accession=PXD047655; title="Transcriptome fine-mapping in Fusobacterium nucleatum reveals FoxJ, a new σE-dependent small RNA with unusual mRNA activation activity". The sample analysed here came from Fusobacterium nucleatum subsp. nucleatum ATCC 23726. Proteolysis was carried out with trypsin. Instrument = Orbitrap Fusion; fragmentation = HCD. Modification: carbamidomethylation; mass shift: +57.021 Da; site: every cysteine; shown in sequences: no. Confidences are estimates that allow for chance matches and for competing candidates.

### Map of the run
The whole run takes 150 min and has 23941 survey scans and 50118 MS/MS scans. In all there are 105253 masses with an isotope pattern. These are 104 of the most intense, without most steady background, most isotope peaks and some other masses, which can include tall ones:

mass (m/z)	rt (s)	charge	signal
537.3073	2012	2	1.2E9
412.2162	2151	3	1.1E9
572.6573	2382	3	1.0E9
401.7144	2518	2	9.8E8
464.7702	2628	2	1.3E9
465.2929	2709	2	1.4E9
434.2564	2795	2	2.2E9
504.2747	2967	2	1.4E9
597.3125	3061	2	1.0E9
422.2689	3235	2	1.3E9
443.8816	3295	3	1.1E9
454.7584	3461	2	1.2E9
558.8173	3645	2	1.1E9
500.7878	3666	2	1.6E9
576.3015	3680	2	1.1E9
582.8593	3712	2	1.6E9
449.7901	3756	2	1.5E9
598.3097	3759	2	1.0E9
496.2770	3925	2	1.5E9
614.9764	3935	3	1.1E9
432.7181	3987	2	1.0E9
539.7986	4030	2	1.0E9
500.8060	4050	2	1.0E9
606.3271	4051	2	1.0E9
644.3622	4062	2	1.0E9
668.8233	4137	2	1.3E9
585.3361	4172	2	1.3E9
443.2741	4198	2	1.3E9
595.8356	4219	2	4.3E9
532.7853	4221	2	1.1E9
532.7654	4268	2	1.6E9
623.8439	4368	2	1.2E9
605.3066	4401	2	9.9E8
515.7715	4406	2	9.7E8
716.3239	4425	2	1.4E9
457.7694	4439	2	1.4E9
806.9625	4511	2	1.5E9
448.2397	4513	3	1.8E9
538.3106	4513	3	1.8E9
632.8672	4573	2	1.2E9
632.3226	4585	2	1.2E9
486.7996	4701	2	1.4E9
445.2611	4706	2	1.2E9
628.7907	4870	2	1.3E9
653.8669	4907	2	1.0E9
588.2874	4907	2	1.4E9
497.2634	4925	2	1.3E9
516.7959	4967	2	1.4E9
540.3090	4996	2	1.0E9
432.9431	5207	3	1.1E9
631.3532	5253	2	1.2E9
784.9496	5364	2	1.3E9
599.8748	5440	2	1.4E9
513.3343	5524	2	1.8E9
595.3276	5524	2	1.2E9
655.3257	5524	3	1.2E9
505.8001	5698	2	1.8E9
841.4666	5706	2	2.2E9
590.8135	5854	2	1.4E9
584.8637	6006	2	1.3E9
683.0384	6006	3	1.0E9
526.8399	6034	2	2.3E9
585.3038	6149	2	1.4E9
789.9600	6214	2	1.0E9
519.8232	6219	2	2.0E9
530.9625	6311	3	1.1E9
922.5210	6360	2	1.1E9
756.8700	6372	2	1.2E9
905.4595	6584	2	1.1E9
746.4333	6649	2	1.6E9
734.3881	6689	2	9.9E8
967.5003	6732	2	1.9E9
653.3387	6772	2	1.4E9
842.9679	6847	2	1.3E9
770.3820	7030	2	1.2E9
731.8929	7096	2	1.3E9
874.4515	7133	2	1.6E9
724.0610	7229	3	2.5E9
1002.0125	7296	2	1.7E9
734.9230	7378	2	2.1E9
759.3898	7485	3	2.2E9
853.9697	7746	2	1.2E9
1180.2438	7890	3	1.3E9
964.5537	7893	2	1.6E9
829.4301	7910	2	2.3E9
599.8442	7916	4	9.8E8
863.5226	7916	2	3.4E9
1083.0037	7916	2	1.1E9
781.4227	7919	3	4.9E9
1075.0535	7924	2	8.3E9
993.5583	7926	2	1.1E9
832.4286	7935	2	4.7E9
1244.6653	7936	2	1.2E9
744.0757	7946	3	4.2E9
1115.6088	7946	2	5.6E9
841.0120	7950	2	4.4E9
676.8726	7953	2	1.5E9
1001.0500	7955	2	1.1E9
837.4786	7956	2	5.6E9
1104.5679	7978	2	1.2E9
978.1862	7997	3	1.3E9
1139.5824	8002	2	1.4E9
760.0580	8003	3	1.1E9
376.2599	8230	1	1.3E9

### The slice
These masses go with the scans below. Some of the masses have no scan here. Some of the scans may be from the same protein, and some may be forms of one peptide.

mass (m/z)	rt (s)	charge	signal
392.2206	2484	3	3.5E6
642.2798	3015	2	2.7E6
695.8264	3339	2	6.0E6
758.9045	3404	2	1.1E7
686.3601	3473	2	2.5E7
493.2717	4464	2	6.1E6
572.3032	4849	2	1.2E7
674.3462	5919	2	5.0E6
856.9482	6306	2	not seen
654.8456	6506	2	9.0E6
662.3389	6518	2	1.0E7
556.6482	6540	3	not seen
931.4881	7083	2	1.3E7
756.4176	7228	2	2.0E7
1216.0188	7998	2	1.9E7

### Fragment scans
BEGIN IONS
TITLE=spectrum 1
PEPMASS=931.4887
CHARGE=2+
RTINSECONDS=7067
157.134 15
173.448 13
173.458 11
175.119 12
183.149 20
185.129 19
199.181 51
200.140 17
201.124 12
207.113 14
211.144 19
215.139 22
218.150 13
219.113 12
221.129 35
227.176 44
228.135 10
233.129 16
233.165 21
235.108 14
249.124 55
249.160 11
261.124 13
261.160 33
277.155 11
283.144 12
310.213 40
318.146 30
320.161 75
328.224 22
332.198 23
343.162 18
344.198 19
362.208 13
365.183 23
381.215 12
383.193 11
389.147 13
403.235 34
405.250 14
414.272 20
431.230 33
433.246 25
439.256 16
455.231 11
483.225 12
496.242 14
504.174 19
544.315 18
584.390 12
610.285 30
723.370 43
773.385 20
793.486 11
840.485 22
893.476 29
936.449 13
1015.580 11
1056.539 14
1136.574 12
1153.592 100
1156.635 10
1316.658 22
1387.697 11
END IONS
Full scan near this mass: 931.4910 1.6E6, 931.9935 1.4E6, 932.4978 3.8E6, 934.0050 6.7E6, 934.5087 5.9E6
Assignment: IITFAYPYGILNDYAK - very high
Protein: Polysaccharide deacetylase (HMPREF0397_0691, D5RBV6)
Annotation: 1153.592: y10, 320.161: internal TFA, 199.181: a2, 227.176: b2, 723.370: y6, 310.213: b3-18, 431.230: internal PYGI, 610.285: y5, 318.146: internal PYG, 893.476: y8, 433.246: internal ITFA, 1316.658: y11, 328.224: b3, 344.198: internal ITF-18, 343.162: internal LND, 544.315: internal PYGIL, 200.140: y2-18, 1056.539: y9, 496.242: y4, 362.208: internal ITF, 218.150: y2, 483.225: internal TFAY, 1136.574: y10-17, 201.124: y2-17, 381.215: y3, 1387.697: y12

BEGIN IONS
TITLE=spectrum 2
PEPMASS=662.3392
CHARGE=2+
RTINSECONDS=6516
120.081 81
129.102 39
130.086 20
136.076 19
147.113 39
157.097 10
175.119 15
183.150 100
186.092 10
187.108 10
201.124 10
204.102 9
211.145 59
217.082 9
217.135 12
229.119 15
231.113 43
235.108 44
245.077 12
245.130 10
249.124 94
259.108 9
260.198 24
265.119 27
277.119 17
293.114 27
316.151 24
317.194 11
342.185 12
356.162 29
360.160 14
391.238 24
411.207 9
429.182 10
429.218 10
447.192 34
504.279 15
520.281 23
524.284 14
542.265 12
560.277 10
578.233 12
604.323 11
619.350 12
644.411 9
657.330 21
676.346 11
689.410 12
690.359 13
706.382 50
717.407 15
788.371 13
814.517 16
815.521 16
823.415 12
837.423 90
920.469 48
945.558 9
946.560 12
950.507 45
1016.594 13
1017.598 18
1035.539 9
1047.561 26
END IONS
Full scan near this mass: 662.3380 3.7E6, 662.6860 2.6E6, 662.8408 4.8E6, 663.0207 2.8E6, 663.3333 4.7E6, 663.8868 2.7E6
Assignment: EFPLMSVEMIK - very high
Protein: Polysaccharide deacetylase (HMPREF0397_0691, D5RBV6)
Annotation: 249.124: a2, 837.423: y7, 120.081: immonium F, 706.382: y6, 950.507: y8, 147.113: y1, 129.102: y1-18, 447.192: internal MSVE, 356.162: b3-18, 1047.561: y9, 391.238: y3, 316.151: internal SVE, 260.198: y2, 520.281: y4, 657.330: internal PLMSVE, 130.086: y1-17, 277.119: b2, 360.160: internal VEM, 524.284: y9^2, 342.185: internal PLM, 619.350: y5, 429.218: internal PLMS, 259.108: b2-18

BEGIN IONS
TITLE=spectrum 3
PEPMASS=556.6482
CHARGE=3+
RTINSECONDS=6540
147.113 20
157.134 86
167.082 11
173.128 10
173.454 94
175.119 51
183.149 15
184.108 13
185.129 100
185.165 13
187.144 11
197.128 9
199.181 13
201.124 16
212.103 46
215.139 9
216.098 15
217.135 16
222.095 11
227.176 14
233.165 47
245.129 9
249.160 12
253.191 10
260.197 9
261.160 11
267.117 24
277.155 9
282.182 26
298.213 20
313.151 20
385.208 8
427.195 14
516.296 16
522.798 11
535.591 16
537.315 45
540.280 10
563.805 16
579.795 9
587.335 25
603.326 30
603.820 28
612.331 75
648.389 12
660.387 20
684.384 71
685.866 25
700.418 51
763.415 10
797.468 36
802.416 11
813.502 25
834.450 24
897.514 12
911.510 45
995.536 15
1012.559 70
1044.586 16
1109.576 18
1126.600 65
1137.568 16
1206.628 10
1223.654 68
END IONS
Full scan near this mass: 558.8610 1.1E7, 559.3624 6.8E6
Assignment: IAIFPNTNLFSFKR - very high
Protein: Polysaccharide deacetylase (HMPREF0397_0691, D5RBV6)
Annotation: 185.129: b2, 157.134: a2, 612.331: y10^2, 684.384: y5, 1012.559: y8, 1223.654: y10, 1126.600: y9, 175.119: y1, 233.165: internal IF-28, 212.103: internal PN, 537.315: y4, 911.510: y7, 797.468: y6, 603.326: y10-18^2, 603.820: y10-17^2, 685.866: y11^2, 298.213: b3, 313.151: internal PNT, 1109.576: y9-17, 563.805: y9^2, 217.135: y3-17^2, 216.098: internal NT, 995.536: y8-17, 427.195: internal PNTN, 184.108: internal PN-28, 261.160: internal IF, 1206.628: y10-17, 540.280: internal PNTNL, 245.129: internal FP

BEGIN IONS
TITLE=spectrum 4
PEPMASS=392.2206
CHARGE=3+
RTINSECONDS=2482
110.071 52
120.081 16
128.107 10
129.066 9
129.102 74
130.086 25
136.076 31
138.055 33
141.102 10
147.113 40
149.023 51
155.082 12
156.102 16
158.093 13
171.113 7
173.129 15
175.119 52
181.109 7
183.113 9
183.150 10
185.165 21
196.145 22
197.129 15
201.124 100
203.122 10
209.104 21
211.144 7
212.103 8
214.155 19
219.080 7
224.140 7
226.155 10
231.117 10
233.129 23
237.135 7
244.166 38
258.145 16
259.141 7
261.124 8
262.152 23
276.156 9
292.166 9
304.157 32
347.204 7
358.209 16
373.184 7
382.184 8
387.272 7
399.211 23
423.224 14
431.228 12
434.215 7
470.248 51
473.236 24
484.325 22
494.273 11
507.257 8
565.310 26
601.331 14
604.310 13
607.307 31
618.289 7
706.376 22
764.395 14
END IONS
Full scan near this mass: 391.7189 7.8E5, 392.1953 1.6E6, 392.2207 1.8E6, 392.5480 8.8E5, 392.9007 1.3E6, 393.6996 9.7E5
Assignment: NIQIVHAHSR - high
Protein: a variant or close relative of Polysaccharide deacetylase (HMPREF0397_0691, D5RBV6)
Annotation: 110.071: immonium H, 175.119: y1, 470.248: y4, 304.157: y5^2, 607.307: y5, 262.152: y2, 399.211: y3, 706.376: y6, 158.093: y1-17, 382.184: y3-17

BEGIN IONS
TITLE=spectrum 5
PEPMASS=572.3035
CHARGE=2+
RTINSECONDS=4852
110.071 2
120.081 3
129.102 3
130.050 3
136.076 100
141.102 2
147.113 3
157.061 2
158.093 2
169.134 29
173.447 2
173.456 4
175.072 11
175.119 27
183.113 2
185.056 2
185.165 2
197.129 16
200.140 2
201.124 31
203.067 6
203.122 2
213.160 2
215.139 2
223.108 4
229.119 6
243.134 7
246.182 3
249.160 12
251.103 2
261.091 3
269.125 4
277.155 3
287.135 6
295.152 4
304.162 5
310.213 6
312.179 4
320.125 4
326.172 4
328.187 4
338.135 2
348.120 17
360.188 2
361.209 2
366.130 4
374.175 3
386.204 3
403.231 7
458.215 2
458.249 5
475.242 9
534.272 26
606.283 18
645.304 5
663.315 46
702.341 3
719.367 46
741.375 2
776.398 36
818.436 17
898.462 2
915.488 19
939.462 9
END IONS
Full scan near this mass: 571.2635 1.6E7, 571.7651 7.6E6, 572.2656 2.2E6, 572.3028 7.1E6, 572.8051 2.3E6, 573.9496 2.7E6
Assignment: DLPVLMYHR - low; or DIPVIMYHR - low
The sequence fits with Ile and with Leu.
Protein: Polysaccharide deacetylase (HMPREF0397_0691, D5RBV6)
Annotation (top candidate): 136.076: immonium Y, 719.367: y5, 201.124: a2, 169.134: internal PV-28, 175.119: y1, 915.488: y7, 606.283: y4, 818.436: y6, 197.129: internal PV, 475.242: y3, 310.213: internal LPV, 229.119: b2, 458.249: y7^2, 312.179: y2, 295.152: y2-17, 326.172: b3, 702.341: y5-17, 458.215: y3-17, 158.093: y1-17, 110.071: immonium H, 185.165: internal VL-28, 213.160: internal VL, 898.462: y7-17, 360.188: y5^2, 741.375: internal PVLMYH
Further peaks fit a co-eluting peptide: DSYLEMVER, 2+, precursor 571.26. Ions: 203.067: b2, 304.162: y2, 366.130: b3, 403.231: y3, 534.272: y4, 663.315: y5, 776.398: y6, 939.462: y7

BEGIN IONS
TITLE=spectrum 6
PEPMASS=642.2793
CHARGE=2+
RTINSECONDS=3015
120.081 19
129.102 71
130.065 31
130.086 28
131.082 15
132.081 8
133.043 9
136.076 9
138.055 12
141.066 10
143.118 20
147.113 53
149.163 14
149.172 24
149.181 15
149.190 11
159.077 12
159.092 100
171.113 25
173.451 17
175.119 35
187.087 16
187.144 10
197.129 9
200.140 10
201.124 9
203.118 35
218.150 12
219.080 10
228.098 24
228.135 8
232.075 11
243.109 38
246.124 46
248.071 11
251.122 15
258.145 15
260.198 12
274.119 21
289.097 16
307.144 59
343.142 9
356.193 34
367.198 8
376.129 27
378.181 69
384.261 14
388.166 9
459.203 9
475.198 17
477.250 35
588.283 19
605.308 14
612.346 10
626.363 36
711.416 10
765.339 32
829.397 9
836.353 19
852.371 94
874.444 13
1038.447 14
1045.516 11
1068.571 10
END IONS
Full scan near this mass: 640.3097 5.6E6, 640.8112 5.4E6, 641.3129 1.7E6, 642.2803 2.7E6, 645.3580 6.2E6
Assignment: ASSWSCQVACK - very high
Protein: Polysaccharide deacetylase (HMPREF0397_0691, D5RBV6)
Annotation: 159.092: immonium W, 852.371: y7, 129.102: y1-18, 378.181: y3, 307.144: y2, 147.113: y1, 477.250: y4, 765.339: y6, 130.086: y1-17, 376.129: internal SCQ, 228.098: b3-18, 588.283: y5-17, 475.198: internal SCQV, 131.082: a2, 1038.447: y8, 605.308: y5, 159.077: b2, 141.066: b2-18, 133.043: immonium C(cam), 388.166: internal CQV, 459.203: internal CQVA

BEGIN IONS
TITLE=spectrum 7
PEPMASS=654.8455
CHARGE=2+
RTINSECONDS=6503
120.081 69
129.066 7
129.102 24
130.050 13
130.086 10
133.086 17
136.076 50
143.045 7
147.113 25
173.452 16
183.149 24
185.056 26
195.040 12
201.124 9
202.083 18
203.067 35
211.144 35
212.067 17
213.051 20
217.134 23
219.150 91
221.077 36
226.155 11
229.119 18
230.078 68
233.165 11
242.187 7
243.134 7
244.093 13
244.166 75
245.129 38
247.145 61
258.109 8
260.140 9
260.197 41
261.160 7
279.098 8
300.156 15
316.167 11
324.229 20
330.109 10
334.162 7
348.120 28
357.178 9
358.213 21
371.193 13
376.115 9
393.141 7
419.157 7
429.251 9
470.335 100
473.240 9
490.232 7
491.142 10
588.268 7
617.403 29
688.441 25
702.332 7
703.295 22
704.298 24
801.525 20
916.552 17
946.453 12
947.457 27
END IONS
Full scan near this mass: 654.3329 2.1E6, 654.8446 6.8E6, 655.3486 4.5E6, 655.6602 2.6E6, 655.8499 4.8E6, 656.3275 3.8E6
Assignment: DNYDLAFPILK - very high
Protein: Polysaccharide deacetylase (HMPREF0397_0691, D5RBV6)
Annotation: 470.335: y4, 120.081: immonium F, 230.078: b2, 136.076: immonium Y, 260.197: y2, 617.403: y5, 688.441: y6, 147.113: y1, 129.102: y1-18, 358.213: internal FPI, 213.051: b2-17, 324.229: internal PIL, 801.525: y7, 202.083: a2, 212.067: b2-18, 916.552: y8, 300.156: internal DLA, 316.167: internal AFP, 491.142: b4-17, 130.086: y1-17, 429.251: internal LAFP, 376.115: b3-17, 242.187: y2-18, 393.141: b3

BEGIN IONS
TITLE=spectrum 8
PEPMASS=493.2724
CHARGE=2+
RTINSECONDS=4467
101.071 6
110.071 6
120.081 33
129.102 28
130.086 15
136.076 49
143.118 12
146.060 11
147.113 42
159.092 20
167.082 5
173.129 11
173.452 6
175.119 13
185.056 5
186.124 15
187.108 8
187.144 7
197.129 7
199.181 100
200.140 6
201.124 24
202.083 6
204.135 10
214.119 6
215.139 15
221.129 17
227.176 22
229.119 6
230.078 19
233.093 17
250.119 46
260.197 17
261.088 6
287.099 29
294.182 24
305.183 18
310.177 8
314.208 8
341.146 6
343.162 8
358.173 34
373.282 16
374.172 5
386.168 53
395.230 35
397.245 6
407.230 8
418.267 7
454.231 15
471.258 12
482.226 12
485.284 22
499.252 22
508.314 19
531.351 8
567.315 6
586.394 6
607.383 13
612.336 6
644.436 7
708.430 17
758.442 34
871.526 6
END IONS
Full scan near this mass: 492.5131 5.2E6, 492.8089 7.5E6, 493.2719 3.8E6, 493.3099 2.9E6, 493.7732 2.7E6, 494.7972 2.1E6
Assignment: NYTVITFK - very high
Protein: Polysaccharide deacetylase (HMPREF0397_0691, D5RBV6)
Annotation: 136.076: immonium Y, 250.119: a2, 147.113: y1, 395.230: y3, 120.081: immonium F, 129.102: y1-18, 294.182: y2, 508.314: y4, 708.430: y6, 130.086: y1-17, 607.383: y5, 314.208: internal TVI, 261.088: b2-17
Further peaks fit a co-eluting peptide: LIGDNVILK, 2+, precursor 492.81. Ions: 227.176: b2, 260.197: y2, 373.282: y3, 586.394: y5, 612.336: b6, 758.442: y7, 871.526: y8

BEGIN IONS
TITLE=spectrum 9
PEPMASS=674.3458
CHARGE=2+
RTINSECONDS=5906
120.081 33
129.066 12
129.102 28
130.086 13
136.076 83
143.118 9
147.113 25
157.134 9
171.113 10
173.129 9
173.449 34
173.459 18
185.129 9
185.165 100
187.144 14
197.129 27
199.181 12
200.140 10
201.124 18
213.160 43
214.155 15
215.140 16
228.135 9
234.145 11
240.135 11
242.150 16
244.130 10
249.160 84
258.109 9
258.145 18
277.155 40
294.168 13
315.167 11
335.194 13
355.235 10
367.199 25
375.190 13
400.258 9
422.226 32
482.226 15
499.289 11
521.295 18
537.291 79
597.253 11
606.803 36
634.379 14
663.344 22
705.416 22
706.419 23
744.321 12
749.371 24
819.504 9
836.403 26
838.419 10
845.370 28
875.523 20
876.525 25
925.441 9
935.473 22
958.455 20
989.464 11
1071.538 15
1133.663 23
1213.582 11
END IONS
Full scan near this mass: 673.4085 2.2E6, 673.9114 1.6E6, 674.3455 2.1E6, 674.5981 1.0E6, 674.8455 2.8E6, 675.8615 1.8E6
Assignment: YIILTFDDGYK - very high
Protein: a variant or close relative of Polysaccharide deacetylase (HMPREF0397_0691, D5RBV6)
Annotation: 249.160: a2, 136.076: immonium Y, 277.155: b2, 120.081: immonium F, 845.370: y7, 129.102: y1-18, 147.113: y1, 367.199: y3, 958.455: y8, 482.226: y4, 1071.538: y9, 130.086: y1-17, 744.321: y6, 597.253: y5
Further peaks fit a co-eluting peptide: VLSGLGIAIVSTSK, 2+, precursor 672.91. Ions: 213.160: b2, 234.145: y2, 335.194: y3, 422.226: y4, 521.295: y5, 634.379: y6, 705.416: y7, 875.523: y9

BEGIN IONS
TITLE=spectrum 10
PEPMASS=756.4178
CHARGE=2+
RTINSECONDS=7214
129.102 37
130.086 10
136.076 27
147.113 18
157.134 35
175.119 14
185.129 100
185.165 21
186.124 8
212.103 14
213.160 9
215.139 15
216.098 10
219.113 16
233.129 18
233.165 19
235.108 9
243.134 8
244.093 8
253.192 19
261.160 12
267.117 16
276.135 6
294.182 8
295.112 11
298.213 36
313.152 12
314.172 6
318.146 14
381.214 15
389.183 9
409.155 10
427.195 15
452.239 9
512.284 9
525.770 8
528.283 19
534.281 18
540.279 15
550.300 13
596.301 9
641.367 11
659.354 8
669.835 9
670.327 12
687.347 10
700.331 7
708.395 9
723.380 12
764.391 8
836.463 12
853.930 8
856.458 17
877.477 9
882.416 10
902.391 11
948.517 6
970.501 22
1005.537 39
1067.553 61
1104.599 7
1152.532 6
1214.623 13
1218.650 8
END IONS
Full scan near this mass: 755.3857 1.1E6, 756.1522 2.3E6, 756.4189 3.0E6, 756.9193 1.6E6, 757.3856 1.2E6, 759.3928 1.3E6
Relative to scan 3, this peptide measures about 156.10 Da lighter. The peaks in common include that scan's b2 and b3. Shifted by that mass: that scan's y4 to 381.214 (y3 here), y5 to 528.283 (y4 here), y6 to 641.367 (y5 here), y8 to 856.458 (y7 here), y9 to 970.501 (y8 here).
Assignment: IAIFPNTNLFSFK - very high
Protein: Polysaccharide deacetylase (HMPREF0397_0691, D5RBV6)
Annotation: 185.129: b2, 1067.553: y9, 129.102: y1-18, 298.213: b3, 157.134: a2, 970.501: y8, 528.283: y4, 534.281: y9^2, 147.113: y1, 856.458: y7, 540.279: internal PNTNL, 427.195: internal PNTN, 381.214: y3, 1214.623: y10, 313.152: internal PNT, 641.367: y5, 687.347: internal PNTNLF, 130.086: y1-17, 294.182: y2, 525.770: y9-17^2, 1218.650: b11

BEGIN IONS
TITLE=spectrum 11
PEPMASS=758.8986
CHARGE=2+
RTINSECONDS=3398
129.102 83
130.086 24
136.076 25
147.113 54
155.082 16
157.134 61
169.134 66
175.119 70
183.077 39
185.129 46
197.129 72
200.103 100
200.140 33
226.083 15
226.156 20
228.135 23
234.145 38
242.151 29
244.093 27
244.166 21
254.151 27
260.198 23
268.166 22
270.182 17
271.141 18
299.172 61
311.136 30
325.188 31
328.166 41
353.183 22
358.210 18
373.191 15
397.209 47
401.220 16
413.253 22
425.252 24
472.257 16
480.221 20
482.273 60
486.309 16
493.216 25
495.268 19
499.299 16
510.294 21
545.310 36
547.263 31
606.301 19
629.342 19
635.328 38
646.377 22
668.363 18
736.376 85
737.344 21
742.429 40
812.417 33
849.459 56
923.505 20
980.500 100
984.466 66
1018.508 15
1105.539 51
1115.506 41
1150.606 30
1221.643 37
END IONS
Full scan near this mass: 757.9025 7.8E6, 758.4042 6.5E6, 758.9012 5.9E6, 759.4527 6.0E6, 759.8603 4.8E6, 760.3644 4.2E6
Assignment: ALNLSENEKEELK - very high
Protein: Polysaccharide deacetylase (HMPREF0397_0691, D5RBV6)
Annotation: 129.102: y1-18, 157.134: a2, 299.172: b3, 147.113: y1, 1105.539: y9, 185.129: b2, 130.086: y1-17, 260.198: y2, 646.377: y5, 1018.508: y8

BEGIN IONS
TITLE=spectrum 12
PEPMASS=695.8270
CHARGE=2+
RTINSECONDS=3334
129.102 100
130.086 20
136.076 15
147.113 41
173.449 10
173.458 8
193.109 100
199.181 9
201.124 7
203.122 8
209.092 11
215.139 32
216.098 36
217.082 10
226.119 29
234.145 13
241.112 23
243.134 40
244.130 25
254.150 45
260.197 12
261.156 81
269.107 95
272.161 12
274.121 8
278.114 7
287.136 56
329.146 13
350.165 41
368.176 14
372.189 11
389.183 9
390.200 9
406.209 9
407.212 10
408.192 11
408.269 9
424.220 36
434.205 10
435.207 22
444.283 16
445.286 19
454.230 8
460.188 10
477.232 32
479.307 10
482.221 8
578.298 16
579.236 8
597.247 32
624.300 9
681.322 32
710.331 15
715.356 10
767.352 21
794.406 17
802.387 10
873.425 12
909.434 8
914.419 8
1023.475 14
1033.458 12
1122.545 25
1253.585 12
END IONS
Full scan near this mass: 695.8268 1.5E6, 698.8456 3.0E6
Assignment: HMVNDIGFSENK - very high
Protein: Polysaccharide deacetylase (HMPREF0397_0691, D5RBV6)
Annotation: 129.102: y1-18, 269.107: b2, 261.156: y2, 350.165: b3-18, 147.113: y1, 681.322: y6, 477.232: y4, 597.247: b5, 1122.545: y10, 244.130: y2-17, 241.112: a2, 767.352: b7, 130.086: y1-17, 794.406: y7, 710.331: b6, 1023.475: y9, 368.176: b3, 329.146: internal VND, 1253.585: y11, 372.189: y3-18, 217.082: internal SE, 460.188: internal MVND, 624.300: y5, 390.200: y3, 482.221: b4, 909.434: y8, 914.419: b8, 579.236: b5-18
Further peaks fit a co-eluting peptide: LELCASHGICTK, 2+, precursor 694.84. Ions: 243.134: b2, 408.192: y3, 578.298: y5, 715.356: y6, 802.387: y7, 873.425: y8, 1033.458: y9

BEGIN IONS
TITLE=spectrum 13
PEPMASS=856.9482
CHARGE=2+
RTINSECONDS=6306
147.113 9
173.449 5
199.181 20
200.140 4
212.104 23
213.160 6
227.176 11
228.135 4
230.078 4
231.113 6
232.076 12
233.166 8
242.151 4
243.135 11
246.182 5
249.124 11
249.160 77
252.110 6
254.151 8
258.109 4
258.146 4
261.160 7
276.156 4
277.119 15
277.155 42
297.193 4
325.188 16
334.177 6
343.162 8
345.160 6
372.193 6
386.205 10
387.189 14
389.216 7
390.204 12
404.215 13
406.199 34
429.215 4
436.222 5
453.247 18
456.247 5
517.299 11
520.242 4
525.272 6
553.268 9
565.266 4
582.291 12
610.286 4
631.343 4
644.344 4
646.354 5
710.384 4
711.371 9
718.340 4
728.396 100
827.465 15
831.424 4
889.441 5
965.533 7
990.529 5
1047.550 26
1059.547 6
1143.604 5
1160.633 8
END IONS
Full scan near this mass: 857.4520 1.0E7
Assignment: YIEFIGYVPNIQEK - very high
Protein: Polysaccharide deacetylase (HMPREF0397_0691, D5RBV6)
Annotation: 728.396: y6, 249.160: a2, 277.155: b2, 406.199: b3, 1047.550: y9, 212.104: internal PN, 453.247: internal PNIQ, 325.188: internal PNI, 827.465: y7, 277.119: internal EF, 387.189: y3-17, 404.215: y3, 390.204: internal IEF, 582.291: internal PNIQE, 249.124: internal EF-28, 517.299: y4, 243.135: internal IE, 386.205: y3-18, 711.371: y6-17, 147.113: y1, 553.268: b4, 1160.633: y10, 233.166: internal FI-28, 261.160: internal FI, 372.193: internal IEF-18, 334.177: internal IGY, 525.272: a4, 990.529: y8, 1143.604: y10-17, 258.146: y2-18, 276.156: y2, 710.384: y6-18, 200.140: internal NI-28, 228.135: internal NI, 631.343: y5, 258.109: internal QE, 242.151: internal IQ
Further peaks fit a co-eluting peptide: ACLFYGLGADGTVGANK, 2+, precursor 857.42. Ions: 232.076: b2, 345.160: b3, 389.216: y4, 646.354: y7, 889.441: y10, 1059.547: y12

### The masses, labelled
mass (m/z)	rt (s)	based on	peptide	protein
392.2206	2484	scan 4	NIQIVHAHSR	a variant or close relative of Polysaccharide deacetylase (D5RBV6)
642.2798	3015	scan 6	ASSWSCQVACK	Polysaccharide deacetylase (D5RBV6)
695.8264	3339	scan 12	HMVNDIGFSENK	Polysaccharide deacetylase (D5RBV6)
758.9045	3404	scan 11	ALNLSENEKEELK	Polysaccharide deacetylase (D5RBV6)
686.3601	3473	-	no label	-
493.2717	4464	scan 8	NYTVITFK	Polysaccharide deacetylase (D5RBV6)
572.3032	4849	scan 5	DLPVLMYHR (I or L uncertain)	Polysaccharide deacetylase (D5RBV6)
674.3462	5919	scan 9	YIILTFDDGYK	a variant or close relative of Polysaccharide deacetylase (D5RBV6)
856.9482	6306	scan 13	YIEFIGYVPNIQEK	Polysaccharide deacetylase (D5RBV6)
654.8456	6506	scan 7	DNYDLAFPILK	Polysaccharide deacetylase (D5RBV6)
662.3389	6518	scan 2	EFPLMSVEMIK	Polysaccharide deacetylase (D5RBV6)
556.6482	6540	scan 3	IAIFPNTNLFSFKR	Polysaccharide deacetylase (D5RBV6)
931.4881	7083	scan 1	IITFAYPYGILNDYAK	Polysaccharide deacetylase (D5RBV6)
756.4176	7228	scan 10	IAIFPNTNLFSFK	Polysaccharide deacetylase (D5RBV6)
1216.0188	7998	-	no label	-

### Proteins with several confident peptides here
- Scans 1, 2, 3, 4, 5, 6, 7, 8, 9, 10, 11, 12 and 13: 13 peptides of Polysaccharide deacetylase (HMPREF0397_0691, D5RBV6) or of its close relatives.